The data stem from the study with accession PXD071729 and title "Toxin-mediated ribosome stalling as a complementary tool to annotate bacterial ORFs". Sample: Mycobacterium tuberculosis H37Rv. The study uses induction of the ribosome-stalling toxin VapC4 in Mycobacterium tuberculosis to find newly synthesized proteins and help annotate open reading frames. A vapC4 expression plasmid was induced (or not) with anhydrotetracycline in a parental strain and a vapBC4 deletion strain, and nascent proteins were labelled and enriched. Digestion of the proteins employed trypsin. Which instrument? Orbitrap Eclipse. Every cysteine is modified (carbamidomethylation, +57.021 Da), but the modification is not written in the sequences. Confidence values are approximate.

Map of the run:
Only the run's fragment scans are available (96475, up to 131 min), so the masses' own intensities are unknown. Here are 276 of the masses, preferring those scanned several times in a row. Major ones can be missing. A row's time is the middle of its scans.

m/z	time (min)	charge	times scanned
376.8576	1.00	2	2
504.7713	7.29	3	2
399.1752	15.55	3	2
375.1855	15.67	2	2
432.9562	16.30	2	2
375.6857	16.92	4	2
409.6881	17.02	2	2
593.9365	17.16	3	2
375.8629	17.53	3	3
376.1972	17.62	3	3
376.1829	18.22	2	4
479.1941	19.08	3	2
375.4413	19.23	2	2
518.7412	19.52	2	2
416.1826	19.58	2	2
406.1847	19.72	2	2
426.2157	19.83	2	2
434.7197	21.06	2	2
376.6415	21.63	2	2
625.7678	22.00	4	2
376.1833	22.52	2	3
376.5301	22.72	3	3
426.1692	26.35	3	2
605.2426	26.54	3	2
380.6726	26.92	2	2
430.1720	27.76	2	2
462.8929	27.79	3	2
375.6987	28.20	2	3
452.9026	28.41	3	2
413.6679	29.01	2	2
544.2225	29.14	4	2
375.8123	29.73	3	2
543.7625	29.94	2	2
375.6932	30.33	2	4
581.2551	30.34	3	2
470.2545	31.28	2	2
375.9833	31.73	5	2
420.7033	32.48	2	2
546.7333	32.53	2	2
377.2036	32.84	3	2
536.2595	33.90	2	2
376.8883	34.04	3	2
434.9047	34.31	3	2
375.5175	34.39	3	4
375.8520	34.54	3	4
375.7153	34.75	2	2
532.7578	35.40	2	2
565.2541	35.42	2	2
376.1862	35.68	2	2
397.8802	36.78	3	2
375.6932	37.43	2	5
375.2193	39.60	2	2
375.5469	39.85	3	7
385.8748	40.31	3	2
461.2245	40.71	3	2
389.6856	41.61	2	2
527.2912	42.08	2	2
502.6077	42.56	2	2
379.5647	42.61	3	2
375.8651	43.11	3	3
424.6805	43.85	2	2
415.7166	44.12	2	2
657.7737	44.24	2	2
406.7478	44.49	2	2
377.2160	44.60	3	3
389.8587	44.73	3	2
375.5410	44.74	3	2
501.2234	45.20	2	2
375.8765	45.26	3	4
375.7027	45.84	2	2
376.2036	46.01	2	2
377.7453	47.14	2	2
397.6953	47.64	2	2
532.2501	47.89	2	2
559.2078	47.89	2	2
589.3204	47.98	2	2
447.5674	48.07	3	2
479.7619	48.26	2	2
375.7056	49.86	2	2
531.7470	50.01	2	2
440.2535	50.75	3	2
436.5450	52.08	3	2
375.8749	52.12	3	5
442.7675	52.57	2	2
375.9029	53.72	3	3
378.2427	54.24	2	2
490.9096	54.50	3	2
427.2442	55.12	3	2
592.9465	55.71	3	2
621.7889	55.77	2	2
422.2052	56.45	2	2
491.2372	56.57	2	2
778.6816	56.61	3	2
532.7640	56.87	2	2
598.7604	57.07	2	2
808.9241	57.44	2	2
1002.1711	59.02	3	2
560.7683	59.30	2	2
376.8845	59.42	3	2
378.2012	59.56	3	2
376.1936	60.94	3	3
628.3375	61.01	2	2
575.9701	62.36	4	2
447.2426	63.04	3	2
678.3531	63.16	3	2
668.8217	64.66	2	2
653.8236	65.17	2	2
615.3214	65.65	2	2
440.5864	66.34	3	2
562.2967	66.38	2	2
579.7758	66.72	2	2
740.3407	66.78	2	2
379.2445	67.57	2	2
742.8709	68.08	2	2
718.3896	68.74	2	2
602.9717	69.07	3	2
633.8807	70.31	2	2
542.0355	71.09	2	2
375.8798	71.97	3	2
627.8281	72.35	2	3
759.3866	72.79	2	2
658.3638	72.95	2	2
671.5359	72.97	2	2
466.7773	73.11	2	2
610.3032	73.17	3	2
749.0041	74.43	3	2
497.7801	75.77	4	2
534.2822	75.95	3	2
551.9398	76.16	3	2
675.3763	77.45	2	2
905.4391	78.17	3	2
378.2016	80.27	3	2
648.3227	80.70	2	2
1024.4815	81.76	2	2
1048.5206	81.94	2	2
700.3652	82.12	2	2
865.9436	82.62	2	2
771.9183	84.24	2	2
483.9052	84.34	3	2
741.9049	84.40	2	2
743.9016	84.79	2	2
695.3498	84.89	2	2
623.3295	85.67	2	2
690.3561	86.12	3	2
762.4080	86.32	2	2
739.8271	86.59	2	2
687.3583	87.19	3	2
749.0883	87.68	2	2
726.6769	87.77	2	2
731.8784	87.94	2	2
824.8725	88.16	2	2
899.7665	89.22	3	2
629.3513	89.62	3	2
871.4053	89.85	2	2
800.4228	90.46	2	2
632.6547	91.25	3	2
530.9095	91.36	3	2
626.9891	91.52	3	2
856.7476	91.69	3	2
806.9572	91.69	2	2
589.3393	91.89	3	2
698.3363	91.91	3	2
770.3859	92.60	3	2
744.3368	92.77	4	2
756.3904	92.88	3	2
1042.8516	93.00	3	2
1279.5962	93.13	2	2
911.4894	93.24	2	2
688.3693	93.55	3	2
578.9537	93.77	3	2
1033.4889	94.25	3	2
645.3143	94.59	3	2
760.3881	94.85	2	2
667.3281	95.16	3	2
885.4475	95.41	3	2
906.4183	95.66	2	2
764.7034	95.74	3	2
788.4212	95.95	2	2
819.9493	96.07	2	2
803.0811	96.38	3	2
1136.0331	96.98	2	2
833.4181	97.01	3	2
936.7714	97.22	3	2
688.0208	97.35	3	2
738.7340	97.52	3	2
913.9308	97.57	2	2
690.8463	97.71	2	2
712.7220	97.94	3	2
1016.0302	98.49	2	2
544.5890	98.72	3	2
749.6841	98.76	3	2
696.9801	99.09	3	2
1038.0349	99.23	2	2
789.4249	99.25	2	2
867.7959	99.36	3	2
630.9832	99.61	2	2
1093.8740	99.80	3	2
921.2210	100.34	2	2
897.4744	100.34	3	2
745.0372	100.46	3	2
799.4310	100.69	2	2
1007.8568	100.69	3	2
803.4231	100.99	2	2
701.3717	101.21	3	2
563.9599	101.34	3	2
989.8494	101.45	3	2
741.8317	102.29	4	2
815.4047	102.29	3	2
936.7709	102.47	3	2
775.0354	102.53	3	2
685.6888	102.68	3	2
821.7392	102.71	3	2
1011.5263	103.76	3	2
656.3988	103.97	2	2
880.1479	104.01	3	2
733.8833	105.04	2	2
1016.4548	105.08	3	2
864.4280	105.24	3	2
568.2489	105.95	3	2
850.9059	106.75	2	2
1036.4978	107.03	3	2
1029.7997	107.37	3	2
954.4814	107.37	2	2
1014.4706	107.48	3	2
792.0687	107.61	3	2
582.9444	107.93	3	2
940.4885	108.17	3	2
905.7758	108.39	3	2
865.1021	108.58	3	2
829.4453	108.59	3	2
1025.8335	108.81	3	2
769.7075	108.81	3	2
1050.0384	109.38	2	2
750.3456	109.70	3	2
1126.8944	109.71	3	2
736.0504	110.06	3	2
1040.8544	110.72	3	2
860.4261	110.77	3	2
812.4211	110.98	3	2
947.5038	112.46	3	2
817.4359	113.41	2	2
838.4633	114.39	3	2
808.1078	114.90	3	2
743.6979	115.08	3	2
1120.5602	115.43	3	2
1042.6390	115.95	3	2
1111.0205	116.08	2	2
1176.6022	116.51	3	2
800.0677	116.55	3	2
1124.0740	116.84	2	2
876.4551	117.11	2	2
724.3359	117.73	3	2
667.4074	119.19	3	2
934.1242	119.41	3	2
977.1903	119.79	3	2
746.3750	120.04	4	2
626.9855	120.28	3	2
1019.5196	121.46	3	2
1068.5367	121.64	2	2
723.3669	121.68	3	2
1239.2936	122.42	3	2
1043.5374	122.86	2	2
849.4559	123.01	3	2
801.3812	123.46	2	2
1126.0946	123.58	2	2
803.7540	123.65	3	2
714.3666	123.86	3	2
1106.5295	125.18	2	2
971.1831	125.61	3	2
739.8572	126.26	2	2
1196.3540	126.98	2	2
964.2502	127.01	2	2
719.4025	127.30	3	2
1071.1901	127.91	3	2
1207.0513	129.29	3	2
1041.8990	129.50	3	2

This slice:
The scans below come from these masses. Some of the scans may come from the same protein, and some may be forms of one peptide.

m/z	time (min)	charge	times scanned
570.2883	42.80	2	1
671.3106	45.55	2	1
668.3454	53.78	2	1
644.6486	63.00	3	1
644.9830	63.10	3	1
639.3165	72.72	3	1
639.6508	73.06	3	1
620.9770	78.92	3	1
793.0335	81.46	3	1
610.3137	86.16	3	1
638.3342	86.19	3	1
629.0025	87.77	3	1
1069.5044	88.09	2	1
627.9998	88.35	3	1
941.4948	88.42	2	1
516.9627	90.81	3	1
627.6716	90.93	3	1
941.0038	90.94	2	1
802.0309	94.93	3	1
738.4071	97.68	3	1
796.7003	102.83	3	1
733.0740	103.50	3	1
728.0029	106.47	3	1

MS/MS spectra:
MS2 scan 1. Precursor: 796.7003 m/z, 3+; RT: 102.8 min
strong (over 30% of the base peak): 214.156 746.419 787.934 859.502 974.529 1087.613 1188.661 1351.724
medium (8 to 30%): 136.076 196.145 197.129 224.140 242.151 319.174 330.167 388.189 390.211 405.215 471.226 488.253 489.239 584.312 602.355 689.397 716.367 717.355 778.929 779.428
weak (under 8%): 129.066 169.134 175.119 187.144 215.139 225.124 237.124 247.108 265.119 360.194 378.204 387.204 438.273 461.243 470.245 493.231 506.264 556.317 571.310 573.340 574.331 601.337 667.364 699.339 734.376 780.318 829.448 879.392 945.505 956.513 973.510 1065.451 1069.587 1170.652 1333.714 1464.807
Explained peaks: 175.119 (y1), 780.318 (y6), 1065.451 (y9), 879.392 (y7)
Candidates:
#1 ALEGFTMFALNQGEVCTCPSR - 60%
Apparently also in the isolation window: QLYTLDLGSLVAGSR, charge 2, m/z 796.94; its peaks: 242.151 (b2), 319.174 (y3), 390.211 (y4), 405.215 (b3), 506.264 (b4), 689.397 (y7), 734.376 (b6), 746.419 (y8), 859.502 (y9), 974.529 (y10), 1087.613 (y11), 1188.661 (y12), 1351.724 (y13), 1464.807 (y14)

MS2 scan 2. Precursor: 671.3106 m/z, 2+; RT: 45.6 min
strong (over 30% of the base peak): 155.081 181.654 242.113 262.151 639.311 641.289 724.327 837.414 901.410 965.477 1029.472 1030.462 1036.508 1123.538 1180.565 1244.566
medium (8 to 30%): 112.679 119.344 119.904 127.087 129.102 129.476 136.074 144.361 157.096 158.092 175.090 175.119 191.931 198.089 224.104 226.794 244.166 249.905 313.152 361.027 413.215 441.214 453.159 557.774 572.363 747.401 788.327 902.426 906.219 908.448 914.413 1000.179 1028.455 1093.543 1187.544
Explained peaks: 965.477 (y9-CH4SO), 1029.472 (y9), 639.311 (parent-CH4SO^2), 837.414 (y7-CH4SO), 1180.565 (y12-CH4SO), 242.113 (b3), 641.289 (y5), 1244.566 (y12), 1036.508 (y10-CH4SO), 155.081 (b2), 262.151 (y2), 724.327 (y6-CH4SO), 901.410 (y7), 1123.538 (y11-CH4SO), 788.327 (y6), 224.104 (b3-H2O), 175.119 (y1), 313.152 (b4), 908.448 (y8-CH4SO), 127.087 (a2), 1187.544 (y11), 441.214 (b6), 413.215 (a6), 136.074 (imm Y), 158.092 (y1-NH3)
Candidates:
#1 PGSAGALM(ox)SYESR - 99%

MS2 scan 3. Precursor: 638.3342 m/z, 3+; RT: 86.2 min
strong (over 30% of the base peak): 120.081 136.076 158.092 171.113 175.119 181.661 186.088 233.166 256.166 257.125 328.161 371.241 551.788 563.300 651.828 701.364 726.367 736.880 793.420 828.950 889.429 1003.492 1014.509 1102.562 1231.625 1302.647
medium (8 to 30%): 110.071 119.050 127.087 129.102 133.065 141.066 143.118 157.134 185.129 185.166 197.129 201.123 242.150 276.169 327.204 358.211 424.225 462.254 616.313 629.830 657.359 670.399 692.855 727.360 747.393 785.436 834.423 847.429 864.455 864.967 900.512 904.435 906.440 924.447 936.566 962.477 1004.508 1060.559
Explained peaks: 651.828 (y11^2), 186.088 (b2), 371.241 (y3), 1302.647 (y11), 257.125 (b3), 736.880 (y13^2), 701.364 (y12^2), 158.092 (a2), 1102.562 (y9), 1003.492 (y8), 328.161 (b4), 793.420 (y14^2), 171.113 (int(AV)), 175.119 (y1), 551.788 (y9^2), 828.950 (y15^2), 1231.625 (y10), 256.166 (int(AAL)), 157.134 (int(AL-CO)), 185.129 (int(AL)), 242.150 (int(AVA)), 670.399 (y6), 864.455 (y16^2), 327.204 (int(AAAL)), 616.313 (y10^2), 785.436 (y7), 143.118 (int(AV-CO)), 197.129 (int(PV)), 692.855 (y12-NH3^2), 424.225 (b5-NH3)
Candidates:
#1 NAAALAVAEVW(diox)DNGKPVR - 90%

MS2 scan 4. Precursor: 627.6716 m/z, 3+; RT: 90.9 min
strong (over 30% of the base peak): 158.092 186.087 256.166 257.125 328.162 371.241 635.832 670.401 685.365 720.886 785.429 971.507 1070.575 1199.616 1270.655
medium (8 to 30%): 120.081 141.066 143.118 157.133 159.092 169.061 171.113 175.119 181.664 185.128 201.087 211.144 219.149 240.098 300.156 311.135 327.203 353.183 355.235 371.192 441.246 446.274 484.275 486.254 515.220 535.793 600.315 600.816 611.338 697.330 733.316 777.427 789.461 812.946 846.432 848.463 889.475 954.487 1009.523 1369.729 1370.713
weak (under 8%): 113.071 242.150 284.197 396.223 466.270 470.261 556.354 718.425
Against scan 3, this peptide measures about 31.99 Da lighter. The peaks in common include scan 3's b2, b3, b4, y1, y3, y6 and y7. Moved by the same mass, divided by the ion's charge: that scan's y8 to 971.507, y9 to 1070.575, y9^2 to 535.793, y10 to 1199.616, y10^2 to 600.315.
Explained peaks: 971.507 (y8), 1270.655 (y11), 186.087 (b2), 257.125 (b3), 158.092 (a2), 785.429 (y7), 635.832 (y11^2), 371.241 (y3), 1070.575 (y9), 720.886 (y13^2), 685.365 (y12^2), 670.401 (y6), 1199.616 (y10), 328.162 (b4), 256.166 (int(AAL)), 327.203 (int(AAAL)), 812.946 (y15^2), 300.156 (int(VAE)), 777.427 (y14^2), 535.793 (y9^2), 240.098 (b3-NH3), 185.128 (int(AL)), 848.463 (y16^2), 600.816 (y10^2 M+1), 157.133 (int(AL-CO)), 175.119 (y1), 486.254 (y8^2), 143.118 (int(AV-CO)), 600.315 (y10^2), 371.192 (int(AVAE)), 171.113 (int(AV)), 169.061 (b2-NH3), 201.087 (int(AE)), 311.135 (b4-NH3), 1369.729 (y12), 355.235 (int(ALAV)), 954.487 (y8-NH3), 441.246 (b5), 159.092 (imm W), 242.150 (int(AVA)), 556.354 (y5), 284.197 (int(LAV))
Candidates:
#1 NAAALAVAEVWDNGKPVR - 99%

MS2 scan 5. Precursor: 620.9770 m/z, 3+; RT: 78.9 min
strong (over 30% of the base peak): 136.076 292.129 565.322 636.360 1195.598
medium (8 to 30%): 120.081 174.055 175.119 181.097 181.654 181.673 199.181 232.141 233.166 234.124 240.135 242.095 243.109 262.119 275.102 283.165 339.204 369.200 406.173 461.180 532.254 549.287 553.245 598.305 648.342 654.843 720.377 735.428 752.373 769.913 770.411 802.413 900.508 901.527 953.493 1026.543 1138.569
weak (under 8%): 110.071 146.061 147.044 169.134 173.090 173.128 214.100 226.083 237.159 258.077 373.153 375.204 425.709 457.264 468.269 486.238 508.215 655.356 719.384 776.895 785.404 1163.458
Explained peaks: 565.322 (y5), 136.076 (imm Y), 636.360 (y6), 1195.598 (y11), 292.129 (b2), 175.119 (y1), 735.428 (y7), 953.493 (y8), 369.200 (y3), 120.081 (imm F), 234.124 (int(NF-CO)), 406.173 (b3), 553.245 (b4), 598.305 (y11^2), 275.102 (b2-NH3), 461.180 (int(GGQW(diox))), 232.141 (y2), 1138.569 (y10), 262.119 (int(NF)), 654.843 (y12^2), 283.165 (y5^2), 243.109 (int(QN)), 776.895 (y14-NH3^2), 468.269 (y4), 110.071 (imm H), 375.204 (int(NFI)), 785.404 (y14^2), 486.238 (int(W(diox)VAP))
Candidates:
#1 YQNFIGGQW(diox)VAPVHGR - 90%

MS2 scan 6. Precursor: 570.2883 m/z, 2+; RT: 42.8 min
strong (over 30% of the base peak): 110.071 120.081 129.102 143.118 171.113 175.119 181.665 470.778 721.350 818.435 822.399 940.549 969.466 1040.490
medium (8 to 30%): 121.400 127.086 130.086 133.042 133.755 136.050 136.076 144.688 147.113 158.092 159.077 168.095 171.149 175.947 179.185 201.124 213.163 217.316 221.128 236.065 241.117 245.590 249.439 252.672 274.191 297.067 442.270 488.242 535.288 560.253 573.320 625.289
Explained peaks: 721.350 (y7), 822.399 (y8), 969.466 (y9), 120.081 (imm F), 175.119 (y1), 171.113 (b2), 143.118 (a2), 1040.490 (y10), 535.288 (y5), 158.092 (y1-NH3)
Candidates:
#1 VAFTGETTTGR - 99%

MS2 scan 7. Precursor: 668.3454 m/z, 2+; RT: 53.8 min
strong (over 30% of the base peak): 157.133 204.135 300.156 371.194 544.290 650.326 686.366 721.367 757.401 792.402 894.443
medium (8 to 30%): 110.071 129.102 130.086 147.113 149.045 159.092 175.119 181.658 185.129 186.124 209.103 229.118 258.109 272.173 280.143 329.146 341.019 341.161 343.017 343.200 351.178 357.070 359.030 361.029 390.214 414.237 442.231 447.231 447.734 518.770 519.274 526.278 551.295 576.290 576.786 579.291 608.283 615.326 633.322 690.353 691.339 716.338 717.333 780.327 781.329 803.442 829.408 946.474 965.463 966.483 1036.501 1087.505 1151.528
Explained peaks: 544.290 (y5), 300.156 (b3), 157.133 (a2), 204.135 (y2), 792.402 (b9), 721.367 (b8), 757.401 (y8), 650.326 (b7), 371.194 (b4), 686.366 (y7), 579.291 (b6), 185.129 (b2), 129.102 (y1-H2O), 159.092 (imm W), 447.734 (y9^2), 110.071 (imm H), 258.109 (int(DAA)), 147.113 (y1), 615.326 (y6), 551.295 (a6), 946.474 (b11), 130.086 (y1-NH3), 186.124 (y2-H2O), 390.214 (y3), 442.231 (b5), 447.231 (y4), 351.178 (int(AAHA)), 209.103 (int(AH)), 229.118 (int(LD)), 519.274 (y11^2 M+1), 341.161 (int(PGW)), 576.786 (y12^2 M+1), 518.770 (y11^2), 280.143 (int(AAH)), 576.290 (y12^2), 414.237 (a5), 343.200 (a4)
Candidates:
#1 ALDAAHAAAPGWGK - 99%

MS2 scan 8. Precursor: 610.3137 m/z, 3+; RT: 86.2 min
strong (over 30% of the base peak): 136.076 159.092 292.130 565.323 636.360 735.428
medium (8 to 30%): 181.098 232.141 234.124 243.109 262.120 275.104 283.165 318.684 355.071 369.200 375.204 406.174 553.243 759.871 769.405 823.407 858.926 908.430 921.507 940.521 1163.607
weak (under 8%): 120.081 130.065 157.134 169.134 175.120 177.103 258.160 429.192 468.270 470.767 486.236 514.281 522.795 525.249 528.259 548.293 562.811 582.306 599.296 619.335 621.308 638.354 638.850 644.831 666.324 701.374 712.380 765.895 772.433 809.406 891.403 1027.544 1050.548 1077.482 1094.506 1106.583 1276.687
Compared with scan 5, this peptide measures about 31.99 Da lighter. Shared peaks include scan 5's y1, y2, y3, y4, y5, y5^2, y6 and y7. Shifted by that mass, divided by the ion's charge: that scan's y8 to 921.507, y10 to 1106.583, y11 to 1163.607, y11^2 to 582.306, y12^2 to 638.850.
Explained peaks: 565.323 (y5), 636.360 (y6), 136.076 (imm Y), 735.428 (y7), 159.092 (imm W), 292.130 (b2), 921.507 (y8), 1163.607 (y11), 283.165 (y5^2), 369.200 (y3), 234.124 (int(NF-CO)), 262.120 (int(NF)), 406.174 (b3), 275.104 (b2-NH3), 553.243 (b4), 908.430 (b8), 318.684 (y6^2), 375.204 (int(NFI)), 232.141 (y2), 243.109 (int(QN)), 769.405 (y14^2), 525.249 (a4), 891.403 (b8-NH3), 429.192 (int(GGQW)), 638.850 (y12^2), 120.081 (imm F), 175.120 (y1), 582.306 (y11^2), 1106.583 (y10), 468.270 (y4), 666.324 (b5), 619.335 (y6-NH3), 1094.506 (b9), 1077.482 (b9-NH3), 1276.687 (y12), 712.380 (y13^2), 548.293 (y5-NH3)
Candidates:
#1 YQNFIGGQWVAPVHGR - 99%

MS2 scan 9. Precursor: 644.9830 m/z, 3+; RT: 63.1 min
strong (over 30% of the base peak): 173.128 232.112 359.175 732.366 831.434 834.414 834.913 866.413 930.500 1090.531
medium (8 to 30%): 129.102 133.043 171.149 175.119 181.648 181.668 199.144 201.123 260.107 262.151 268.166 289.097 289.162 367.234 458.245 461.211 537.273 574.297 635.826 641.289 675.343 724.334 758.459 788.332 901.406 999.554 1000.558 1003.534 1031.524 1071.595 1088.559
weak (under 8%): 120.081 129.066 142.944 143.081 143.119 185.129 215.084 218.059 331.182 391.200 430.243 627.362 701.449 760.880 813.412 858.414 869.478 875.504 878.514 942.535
Explained peaks: 834.913 (y16-CH4SO^2 M+1), 173.128 (a2), 834.414 (y16-CH4SO^2), 866.413 (y16^2), 641.289 (y5), 201.123 (b2), 262.151 (y2), 574.297 (b5-NH3), 1031.524 (b11), 175.119 (y1), 788.332 (y6), 901.406 (y7), 1003.534 (a11), 391.200 (y3), 120.081 (imm F)
Candidates:
#1 TVFSRPGSAGALM(ox)SYESR selected as M+1 - 90%

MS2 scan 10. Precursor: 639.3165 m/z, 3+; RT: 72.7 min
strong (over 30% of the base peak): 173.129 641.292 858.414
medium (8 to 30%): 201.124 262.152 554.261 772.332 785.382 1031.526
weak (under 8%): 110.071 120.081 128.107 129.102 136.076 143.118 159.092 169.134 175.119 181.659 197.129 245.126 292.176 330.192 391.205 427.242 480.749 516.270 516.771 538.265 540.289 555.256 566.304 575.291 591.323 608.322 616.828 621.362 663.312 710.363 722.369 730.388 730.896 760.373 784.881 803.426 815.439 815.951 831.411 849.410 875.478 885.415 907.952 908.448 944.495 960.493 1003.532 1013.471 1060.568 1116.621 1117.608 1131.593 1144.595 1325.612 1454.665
Compared with scan 2, the neutral mass is about 574.32 Da heavier. Shared peaks include that scan's y1, y2 and y5.
Explained peaks: 858.414 (y16^2), 173.129 (a2), 641.292 (y5), 772.332 (y6), 1031.526 (b11), 262.152 (y2), 201.124 (b2), 785.382 (y15^2 M+1), 554.261 (y4), 175.119 (y1), 885.415 (y7), 784.881 (y15^2), 1003.532 (a11), 1325.612 (y13), 849.410 (y16-H2O^2), 960.493 (b10), 120.081 (imm F), 908.448 (y17^2 M+1), 591.323 (b5), 1013.471 (y9), 136.076 (imm Y), 516.771 (b11^2 M+1), 663.312 (y13^2), 907.952 (y17^2), 516.270 (b11^2), 245.126 (y2-NH3), 480.749 (b10^2)
Candidates:
#1 TVFSRPGSAGALMSYESR - 99%

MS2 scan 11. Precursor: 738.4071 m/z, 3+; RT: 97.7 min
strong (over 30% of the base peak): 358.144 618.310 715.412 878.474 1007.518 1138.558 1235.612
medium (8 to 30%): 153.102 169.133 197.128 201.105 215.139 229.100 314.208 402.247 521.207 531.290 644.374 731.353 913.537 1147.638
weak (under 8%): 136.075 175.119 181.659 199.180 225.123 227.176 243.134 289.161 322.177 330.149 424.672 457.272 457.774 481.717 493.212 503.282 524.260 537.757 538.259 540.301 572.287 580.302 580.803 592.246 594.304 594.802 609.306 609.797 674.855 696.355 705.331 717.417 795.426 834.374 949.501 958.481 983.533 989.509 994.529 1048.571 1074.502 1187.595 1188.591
Explained peaks: 913.537 (y9), 199.180 (a2), 538.259 (b9^2 M+1), 537.757 (b9^2), 1188.591 (b10 M+1), 717.417 (y7), 457.774 (y9^2 M+1), 457.272 (y9^2), 1074.502 (b9), 1187.595 (b10), 136.075 (imm Y), 503.282 (y5), 594.304 (b10^2), 227.176 (b2)
Candidates:
#1 LIM(ox)QYASHNLIPVTLELGGK - 90%

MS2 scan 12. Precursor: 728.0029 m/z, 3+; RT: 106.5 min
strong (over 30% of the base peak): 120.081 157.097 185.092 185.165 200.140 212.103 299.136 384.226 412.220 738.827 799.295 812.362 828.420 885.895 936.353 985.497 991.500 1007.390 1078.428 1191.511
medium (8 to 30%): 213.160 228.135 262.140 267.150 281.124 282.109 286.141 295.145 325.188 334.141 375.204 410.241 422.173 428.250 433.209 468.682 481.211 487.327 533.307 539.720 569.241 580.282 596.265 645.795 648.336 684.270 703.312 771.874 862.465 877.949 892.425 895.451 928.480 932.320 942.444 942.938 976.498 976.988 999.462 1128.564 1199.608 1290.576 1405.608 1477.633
Explained peaks: 1078.428 (y9), 885.895 (y15^2), 1007.390 (y8), 1191.511 (y10), 936.353 (y7), 384.226 (a4), 812.362 (y14^2), 299.136 (b3), 185.092 (b2), 200.140 (int(NI-CO)), 157.097 (a2), 412.220 (b4), 212.103 (int(PN)), 799.295 (y6), 991.500 (b9), 738.827 (y13^2), 120.081 (imm F), 481.211 (int(FFAD)), 267.150 (int(FF-CO)), 569.241 (y4), 334.141 (int(FAD)), 468.682 (y7^2), 295.145 (int(FF)), 228.135 (int(NI)), 684.270 (y5), 942.938 (y16^2 M+1), 596.265 (y10^2), 1290.576 (y11), 422.173 (y3), 1405.608 (y12), 703.312 (y12^2), 645.795 (y11^2), 262.140 (y2), 539.720 (y9^2), 942.444 (y16^2), 282.109 (b3-NH3), 375.204 (int(NIF)), 281.124 (b3-H2O), 999.462 (y17^2), 433.209 (int(FADV)), 325.188 (int(PNI)), 892.425 (b8), 286.141 (int(ADV))
Candidates:
#1 SPNIFFADVLAAHDDFCDK - 99%
Apparently also in the isolation window: VLNTVLDDLAHETLDASTVR, charge 3, m/z 728.05; its peaks: 213.160 (b2), 428.250 (b4), 533.307 (y5), 648.336 (y6), 862.465 (y8), 1128.564 (y10), 1199.608 (y11)

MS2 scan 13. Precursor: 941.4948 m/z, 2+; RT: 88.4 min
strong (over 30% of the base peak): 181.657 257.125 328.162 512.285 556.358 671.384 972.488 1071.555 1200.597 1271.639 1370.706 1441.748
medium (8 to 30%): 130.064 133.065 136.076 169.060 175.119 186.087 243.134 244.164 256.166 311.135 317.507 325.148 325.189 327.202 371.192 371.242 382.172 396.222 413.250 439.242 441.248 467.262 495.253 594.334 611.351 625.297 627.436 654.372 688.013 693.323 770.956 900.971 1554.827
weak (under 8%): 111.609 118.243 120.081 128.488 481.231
Compared with scan 4, the neutral mass is about 0.98 Da heavier. Shared peaks include scan 4's b2, b3, b4, b5, y1, y3 and y5. Moved by the same mass: that scan's y6 to 671.384, y8 to 972.488, y9 to 1071.555, y10 to 1200.597, y11 to 1271.639.
Explained peaks: 1271.639 (y11), 556.358 (y5), 671.384 (y6), 328.162 (b4), 1370.706 (y12), 257.125 (b3), 1441.748 (y13), 1200.597 (y10), 972.488 (y8), 512.285 (b6), 1071.555 (y9), 186.087 (b2), 441.248 (b5), 495.253 (b6-NH3), 371.242 (y3), 175.119 (y1), 1554.827 (y14), 413.250 (a5), 256.166 (int(AAL)), 311.135 (b4-NH3), 169.060 (b2-NH3), 611.351 (b7), 371.192 (int(AVAE)), 327.202 (int(AAAL))
Candidates:
#1 NAAALAVAEVWDN(deam)GKPVR - 99%

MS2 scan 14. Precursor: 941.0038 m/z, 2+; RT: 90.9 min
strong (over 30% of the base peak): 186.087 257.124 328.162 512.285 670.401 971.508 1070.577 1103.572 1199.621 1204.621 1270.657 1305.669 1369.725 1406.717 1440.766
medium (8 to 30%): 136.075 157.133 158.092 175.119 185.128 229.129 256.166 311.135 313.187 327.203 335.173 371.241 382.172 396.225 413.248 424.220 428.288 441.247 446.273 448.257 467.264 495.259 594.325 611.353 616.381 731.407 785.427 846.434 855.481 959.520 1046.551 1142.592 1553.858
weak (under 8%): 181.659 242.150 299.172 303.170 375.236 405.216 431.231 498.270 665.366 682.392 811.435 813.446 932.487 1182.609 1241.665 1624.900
Same neutral mass as scan 4, in a different charge state and at about the same time. Shared peaks include scan 4's y3, y6, y7, y8, y9, y10, y11 and y12.
Explained peaks: 1270.657 (y11), 328.162 (b4), 1369.725 (y12), 257.124 (b3), 1440.766 (y13), 971.508 (y8), 512.285 (b6), 1199.621 (y10), 670.401 (y6), 186.087 (b2), 1070.577 (y9), 371.241 (y3), 441.247 (b5), 495.259 (b6-NH3), 785.427 (y7), 611.353 (b7), 175.119 (y1), 424.220 (b5-NH3), 158.092 (a2), 311.135 (b4-NH3), 1553.858 (y14), 327.203 (int(AAAL)), 594.325 (b7-NH3), 229.129 (a3), 682.392 (b8), 811.435 (b9), 932.487 (parent-NH3^2), 242.150 (int(AVA)), 665.366 (b8-NH3), 1624.900 (y15)
Candidates:
#1 NAAALAVAEVWDNGKPVR - 99%
Apparently also in the isolation window: LAAGYTTTGSIDDAVASLR, charge 2, m/z 941.48; its peaks: 185.128 (b2), 256.166 (b3), 313.187 (b4), 375.236 (y3), 446.273 (y4), 616.381 (y6), 731.407 (y7), 846.434 (y8), 959.520 (y9), 1046.551 (y10), 1103.572 (y11), 1204.621 (y12), 1305.669 (y13), 1406.717 (y14)

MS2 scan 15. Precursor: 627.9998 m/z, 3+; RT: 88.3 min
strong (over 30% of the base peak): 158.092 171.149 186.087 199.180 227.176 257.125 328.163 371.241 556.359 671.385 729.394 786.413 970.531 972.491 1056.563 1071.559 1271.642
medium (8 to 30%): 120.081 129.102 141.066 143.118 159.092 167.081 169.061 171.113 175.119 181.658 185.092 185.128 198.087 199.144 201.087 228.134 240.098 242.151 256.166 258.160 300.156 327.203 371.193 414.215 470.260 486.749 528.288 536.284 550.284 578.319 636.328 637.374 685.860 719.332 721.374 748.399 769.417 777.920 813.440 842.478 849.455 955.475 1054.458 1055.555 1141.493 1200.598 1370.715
The same neutral mass as scan 13, at another charge and at about the same time. Shared peaks include that scan's y3, y5, y6, y8, y9, y10, y11 and y12.
Explained peaks: 972.491 (y8), 671.385 (y6), 186.087 (b2), 556.359 (y5), 158.092 (a2), 1271.642 (y11), 257.125 (b3), 786.413 (y7), 1071.559 (y9), 371.241 (y3), 328.163 (b4), 1200.598 (y10), 636.328 (y11^2), 721.374 (y13^2), 256.166 (int(AAL)), 685.860 (y12^2), 327.203 (int(AAAL)), 175.119 (y1), 300.156 (int(VAE)), 777.920 (y14^2), 201.087 (int(AE)), 159.092 (imm W), 813.440 (y15^2), 240.098 (b3-NH3), 536.284 (y9^2), 171.113 (int(AV)), 486.749 (y8^2), 1370.715 (y12), 143.118 (int(AV-CO)), 371.193 (int(AVAE)), 185.128 (int(AL)), 169.061 (b2-NH3), 242.151 (int(AVA)), 955.475 (y8-NH3)
Candidates:
#1 NAAALAVAEVWDN(deam)GKPVR - 99%

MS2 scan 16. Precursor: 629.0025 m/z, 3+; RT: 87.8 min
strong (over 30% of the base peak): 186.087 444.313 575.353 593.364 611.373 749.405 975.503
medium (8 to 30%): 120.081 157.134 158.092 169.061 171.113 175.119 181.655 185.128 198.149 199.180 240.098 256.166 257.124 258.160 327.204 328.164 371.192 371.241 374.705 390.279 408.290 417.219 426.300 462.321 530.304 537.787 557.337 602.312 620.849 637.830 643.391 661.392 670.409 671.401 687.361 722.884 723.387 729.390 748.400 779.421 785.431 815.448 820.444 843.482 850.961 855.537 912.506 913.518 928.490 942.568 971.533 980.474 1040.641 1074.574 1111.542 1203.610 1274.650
Against scan 14, the neutral mass is about 3.99 Da heavier. Recurring here: that scan's b2, b3, b4, y1, y3, y6 and y7. Shifted by that mass: that scan's y8 to 975.503, y9 to 1074.574, y10 to 1203.610, y11 to 1274.650.
Explained peaks: 975.503 (y8), 186.087 (b2), 1274.650 (y11), 371.241 (y3), 670.409 (y6), 158.092 (a2), 723.387 (y13^2 M+1), 1074.574 (y9), 257.124 (b3), 722.884 (y13^2), 687.361 (y12^2), 637.830 (y11^2), 175.119 (y1), 1203.610 (y10), 256.166 (int(AAL)), 779.421 (y14^2), 785.431 (y7), 328.164 (b4), 537.787 (y9^2), 602.312 (y10^2), 371.192 (int(AVAE)), 327.204 (int(AAAL)), 240.098 (b3-NH3), 169.061 (b2-NH3)
Candidates:
#1 NAAALAVAEVW(kyn)DNGKPVR - 90%

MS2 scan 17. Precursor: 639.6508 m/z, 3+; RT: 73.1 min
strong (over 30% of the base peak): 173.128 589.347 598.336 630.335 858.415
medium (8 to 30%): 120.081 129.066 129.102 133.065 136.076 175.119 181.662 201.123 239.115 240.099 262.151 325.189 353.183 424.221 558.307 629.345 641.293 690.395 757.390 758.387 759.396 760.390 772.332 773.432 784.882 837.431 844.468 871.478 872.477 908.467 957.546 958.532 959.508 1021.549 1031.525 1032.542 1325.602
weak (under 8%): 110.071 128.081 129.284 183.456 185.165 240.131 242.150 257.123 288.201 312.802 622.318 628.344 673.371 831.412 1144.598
Explained peaks: 858.415 (y16^2), 173.128 (a2), 641.293 (y5), 772.332 (y6), 175.119 (y1), 1031.525 (b11), 201.123 (b2), 136.076 (imm Y), 120.081 (imm F), 262.151 (y2), 784.882 (y15^2), 1325.602 (y13), 1144.598 (b12), 242.150 (int(GAL))
Candidates:
#1 TVFSRPGSAGALMSYESR selected as M+1 - 90%

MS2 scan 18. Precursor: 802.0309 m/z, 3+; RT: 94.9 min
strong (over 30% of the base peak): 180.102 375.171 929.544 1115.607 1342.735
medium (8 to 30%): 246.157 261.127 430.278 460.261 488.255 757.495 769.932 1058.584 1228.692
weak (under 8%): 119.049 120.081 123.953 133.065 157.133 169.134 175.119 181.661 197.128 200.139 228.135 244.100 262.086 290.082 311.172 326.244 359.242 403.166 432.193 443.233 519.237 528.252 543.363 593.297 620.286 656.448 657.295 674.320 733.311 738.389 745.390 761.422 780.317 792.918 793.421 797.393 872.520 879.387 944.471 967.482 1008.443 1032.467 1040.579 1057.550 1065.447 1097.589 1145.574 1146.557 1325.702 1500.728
Explained peaks: 780.317 (y6), 175.119 (y1), 879.387 (y7), 1065.447 (y9), 157.133 (a2), 620.286 (y5), 120.081 (imm F), 1008.443 (y8), 519.237 (y4)
Candidates:
#1 ALEGFTM(ox)FALNQGEVCTCPSR - 90%
Apparently also in the isolation window: LM(ox)NLGEGDTLLAIAR, charge 2, m/z 801.93; its peaks: 246.157 (y2), 261.127 (b2), 359.242 (y3), 375.171 (b3), 430.278 (y4), 488.255 (b4), 543.363 (y5), 656.448 (y6), 674.320 (b6), 757.495 (y7), 872.520 (y8), 929.544 (y9), 1058.584 (y10), 1115.607 (y11), 1228.692 (y12), 1342.735 (y13)

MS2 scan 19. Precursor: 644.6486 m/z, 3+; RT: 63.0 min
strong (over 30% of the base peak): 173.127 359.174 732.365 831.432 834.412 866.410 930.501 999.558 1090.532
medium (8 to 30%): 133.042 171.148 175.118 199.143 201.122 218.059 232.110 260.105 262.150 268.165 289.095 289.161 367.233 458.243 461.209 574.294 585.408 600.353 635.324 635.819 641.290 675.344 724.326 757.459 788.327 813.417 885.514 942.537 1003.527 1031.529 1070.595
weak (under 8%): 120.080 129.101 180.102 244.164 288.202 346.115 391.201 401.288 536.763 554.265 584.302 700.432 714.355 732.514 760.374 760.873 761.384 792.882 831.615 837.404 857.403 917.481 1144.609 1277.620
Relative to scan 10, this peptide measures about 16.00 Da heavier. Shared peaks include scan 10's b2, b11, y1, y2, y4 and y5. Shifted by that mass, divided by the ion's charge: that scan's y6 to 788.327, y15^2 to 792.882, y16^2 to 866.410.
Explained peaks: 834.412 (y16-CH4SO^2), 173.127 (a2), 866.410 (y16^2), 641.290 (y5), 175.118 (y1), 788.327 (y6), 1031.529 (b11), 262.150 (y2), 201.122 (b2), 724.326 (y6-CH4SO), 1003.527 (a11), 574.294 (b5-NH3), 857.403 (y16-H2O^2), 792.882 (y15^2), 760.873 (y15-CH4SO^2), 120.080 (imm F), 554.265 (y4), 1277.620 (y13-CH4SO), 391.201 (y3), 1144.609 (b12)
Candidates:
#1 TVFSRPGSAGALM(ox)SYESR - 99%
Apparently also in the isolation window: VVCVVGTIGDGGR, charge 2, m/z 644.84; its peaks: 199.143 (b2), 289.161 (y3), 359.174 (b3), 458.243 (b4), 461.209 (y5), 675.344 (y7), 732.365 (y8), 831.432 (y9), 930.501 (y10), 1090.532 (y11)

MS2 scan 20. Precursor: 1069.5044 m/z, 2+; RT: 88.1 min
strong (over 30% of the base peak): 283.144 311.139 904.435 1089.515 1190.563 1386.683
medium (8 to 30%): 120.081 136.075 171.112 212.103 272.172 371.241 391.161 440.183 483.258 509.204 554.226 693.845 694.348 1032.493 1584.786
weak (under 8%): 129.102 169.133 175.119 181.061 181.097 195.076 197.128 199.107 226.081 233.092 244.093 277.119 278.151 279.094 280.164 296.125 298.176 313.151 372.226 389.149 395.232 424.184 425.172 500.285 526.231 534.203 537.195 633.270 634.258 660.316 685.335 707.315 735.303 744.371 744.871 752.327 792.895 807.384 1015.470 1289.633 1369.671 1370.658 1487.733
Explained peaks: 1386.683 (y12), 904.435 (y7), 283.144 (a2), 1190.563 (y10), 1089.515 (y9), 311.139 (b2), 272.172 (y2), 694.348 (y12^2 M+1), 136.075 (imm Y), 1584.786 (y14), 440.183 (b3), 693.845 (y12^2), 554.226 (b4), 371.241 (y3), 391.161 (int(FEN)), 1032.493 (y8), 483.258 (y4-NH3), 171.112 (int(PT-CO)), 212.103 (int(NP)), 120.081 (imm F), 735.303 (b6-NH3), 199.107 (int(PT)), 660.316 (y5), 1289.633 (y11), 1487.733 (y13), 169.133 (int(PV-CO)), 244.093 (int(EN)), 634.258 (b5-NH3), 752.327 (b6), 226.081 (int(EN-H2O)), 277.119 (int(FE)), 197.128 (int(PV)), 298.176 (int(TPV)), 175.119 (y1), 633.270 (b5-H2O), 313.151 (int(NPT)), 792.895 (y14^2), 395.232 (int(PTPV)), 181.097 (int(PT-H2O)), 534.203 (int(PFCE)), 500.285 (y4), 1015.470 (y8-NH3), 807.384 (y6), 537.195 (b4-NH3), 744.871 (y13^2 M+1), 685.335 (y12-NH3^2), 744.371 (y13^2), 280.164 (int(TPV-H2O)), 526.231 (a4), 389.149 (int(CEV))
Candidates:
#1 YFENPTPVTGQPFCEVPR - 99%

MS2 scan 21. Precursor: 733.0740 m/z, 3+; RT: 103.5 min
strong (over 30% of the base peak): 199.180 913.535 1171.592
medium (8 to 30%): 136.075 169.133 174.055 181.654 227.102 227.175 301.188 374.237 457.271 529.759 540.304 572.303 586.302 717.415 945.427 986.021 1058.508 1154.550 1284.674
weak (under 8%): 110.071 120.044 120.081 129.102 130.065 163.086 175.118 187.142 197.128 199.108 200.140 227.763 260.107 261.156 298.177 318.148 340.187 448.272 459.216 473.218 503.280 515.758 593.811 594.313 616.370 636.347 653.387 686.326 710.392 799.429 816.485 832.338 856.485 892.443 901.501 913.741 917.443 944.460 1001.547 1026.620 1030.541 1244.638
Compared with scan 11, the neutral mass is about 16.00 Da lighter. Shared peaks include scan 11's b2, y5, y7, y9 and y9^2. Shifted by that mass, divided by the ion's charge: that scan's b9 to 1058.508, b9^2 to 529.759, b10 to 1171.592, b10^2 to 586.302.
Explained peaks: 913.535 (y9), 199.180 (a2), 1171.592 (b10), 1058.508 (b9), 717.415 (y7), 227.175 (b2), 529.759 (b9^2), 457.271 (y9^2), 1284.674 (b11), 586.302 (b10^2), 986.021 (y18^2), 169.133 (int(PV-CO)), 540.304 (int(PVTLE)), 374.237 (y4), 136.075 (imm Y), 816.485 (y8), 653.387 (int(PVTLEL)), 197.128 (int(PV)), 503.280 (y5), 616.370 (y6), 1026.620 (y10), 944.460 (b8), 260.107 (int(MQ)), 298.177 (int(PVT)), 448.272 (y9-H2O^2), 261.156 (y3), 110.071 (imm H), 129.102 (y1-H2O)
Candidates:
#1 LIMQYASHNLIPVTLELGGK - 99%

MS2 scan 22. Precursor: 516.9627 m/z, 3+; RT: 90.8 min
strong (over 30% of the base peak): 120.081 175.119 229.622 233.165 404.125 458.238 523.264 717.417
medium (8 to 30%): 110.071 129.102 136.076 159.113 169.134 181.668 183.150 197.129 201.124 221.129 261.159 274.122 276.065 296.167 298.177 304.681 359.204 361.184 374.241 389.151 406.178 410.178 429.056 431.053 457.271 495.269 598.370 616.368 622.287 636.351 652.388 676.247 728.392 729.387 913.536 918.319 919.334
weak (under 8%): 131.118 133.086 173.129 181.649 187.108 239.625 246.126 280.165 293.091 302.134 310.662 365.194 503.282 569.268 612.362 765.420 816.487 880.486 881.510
Relative to scan 21, this peptide measures about 648.33 Da lighter. Shared peaks include that scan's y3, y4, y5, y6, y7, y8, y9 and y9^2. Shifted by that mass: scan 21's b9 to 410.178 (b4 here), b10 to 523.264 (b5 here), b11 to 636.351 (b6 here).
Explained peaks: 717.417 (y7), 523.264 (b5), 913.536 (y9), 636.351 (b6), 261.159 (y3), 410.178 (b4), 129.102 (y1-H2O), 616.368 (y6), 374.241 (y4), 457.271 (y9^2), 110.071 (imm H), 495.269 (a5), 298.177 (int(PVT)), 503.282 (y5), 187.108 (y2-NH3), 365.194 (int(HNL)), 816.487 (y8), 280.165 (int(PVT-H2O))
Candidates:
#1 ASHNLIPVTLELGGK - 99%

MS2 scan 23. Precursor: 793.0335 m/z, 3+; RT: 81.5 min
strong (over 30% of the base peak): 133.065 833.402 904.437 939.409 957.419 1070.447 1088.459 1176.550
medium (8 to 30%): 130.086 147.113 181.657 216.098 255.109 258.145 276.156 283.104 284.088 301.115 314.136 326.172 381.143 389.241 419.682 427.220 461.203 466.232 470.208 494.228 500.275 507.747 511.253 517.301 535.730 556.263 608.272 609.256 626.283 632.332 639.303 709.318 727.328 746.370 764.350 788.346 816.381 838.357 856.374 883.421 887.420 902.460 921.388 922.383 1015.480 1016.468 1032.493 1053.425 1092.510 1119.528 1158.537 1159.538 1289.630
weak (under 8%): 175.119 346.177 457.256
Explained peaks: 904.437 (y8), 833.402 (y7), 1176.550 (y11), 939.409 (b9-H2O), 957.419 (b9), 1088.459 (b10), 1070.447 (b10-H2O), 856.374 (b8), 326.172 (int(DPL)), 1015.480 (y9-NH3), 746.370 (y6), 1119.528 (y10), 626.283 (b6), 632.332 (y5), 1159.538 (y11-NH3), 1289.630 (y12), 381.143 (b4-NH3), 511.253 (b5), 389.241 (y3), 216.098 (int(SQ)), 517.301 (y4), 494.228 (b5-NH3), 1032.493 (y9), 727.328 (b7), 258.145 (y2-H2O), 276.156 (y2), 1158.537 (y11-H2O), 301.115 (b3), 608.272 (b6-H2O), 500.275 (y4-NH3), 147.113 (y1), 709.318 (b7-H2O), 283.104 (b3-H2O), 427.220 (int(PLDT)), 556.263 (int(PLDTE)), 284.088 (b3-NH3), 838.357 (b8-H2O), 887.420 (y8-NH3), 130.086 (y1-NH3), 507.747 (y9-H2O^2), 816.381 (y7-NH3), 609.256 (b6-NH3)
Candidates:
#1 QGDPLDTETMLGSQASNDQLEK - 99%

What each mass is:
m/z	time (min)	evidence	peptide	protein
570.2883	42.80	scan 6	VAFTGETTTGR	Rv0458
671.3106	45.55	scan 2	PGSAGALM(ox)SYESR	Rv0458
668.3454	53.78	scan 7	ALDAAHAAAPGWGK	Rv0458
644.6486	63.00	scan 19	TVFSRPGSAGALM(ox)SYESR	Rv0458
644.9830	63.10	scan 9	TVFSRPGSAGALM(ox)SYESR selected as M+1	Rv0458
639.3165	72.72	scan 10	TVFSRPGSAGALMSYESR	Rv0458
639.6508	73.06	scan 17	TVFSRPGSAGALMSYESR selected as M+1	Rv0458
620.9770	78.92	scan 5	YQNFIGGQW(diox)VAPVHGR	Rv0458
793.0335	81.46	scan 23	QGDPLDTETMLGSQASNDQLEK	Rv0458
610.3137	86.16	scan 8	YQNFIGGQWVAPVHGR	Rv0458
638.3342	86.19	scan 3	NAAALAVAEVW(diox)DNGKPVR	Rv0458
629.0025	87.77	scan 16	NAAALAVAEVW(kyn)DNGKPVR	Rv0458
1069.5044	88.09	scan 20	YFENPTPVTGQPFCEVPR	Rv0458
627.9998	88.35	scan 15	NAAALAVAEVWDN(deam)GKPVR	Rv0458
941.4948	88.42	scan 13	NAAALAVAEVWDN(deam)GKPVR	Rv0458
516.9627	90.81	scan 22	ASHNLIPVTLELGGK	Rv0458
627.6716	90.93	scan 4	NAAALAVAEVWDNGKPVR	Rv0458
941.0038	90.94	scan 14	NAAALAVAEVWDNGKPVR	Rv0458
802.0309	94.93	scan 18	ALEGFTM(ox)FALNQGEVCTCPSR	Rv0458
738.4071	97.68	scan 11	LIM(ox)QYASHNLIPVTLELGGK	Rv0458
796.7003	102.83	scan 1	ALEGFTMFALNQGEVCTCPSR (uncertain)	Rv0458, if the peptide is right
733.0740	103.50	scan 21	LIMQYASHNLIPVTLELGGK	Rv0458
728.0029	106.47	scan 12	SPNIFFADVLAAHDDFCDK	Rv0458

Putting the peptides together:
- Scans 2, 3, 4, 5, 6, 7, 8, 9, 10, 11, 12, 13, 14, 15, 16, 17, 18, 19, 20, 21, 22 and 23: 12 peptides of Probable aldehyde dehydrogenase (Rv0458, P9WNY1). These scans cover residues 2-53, 62-75, 95-112, 237-307 and 331-352 of its 507 residues. Scan 1 may belong here too.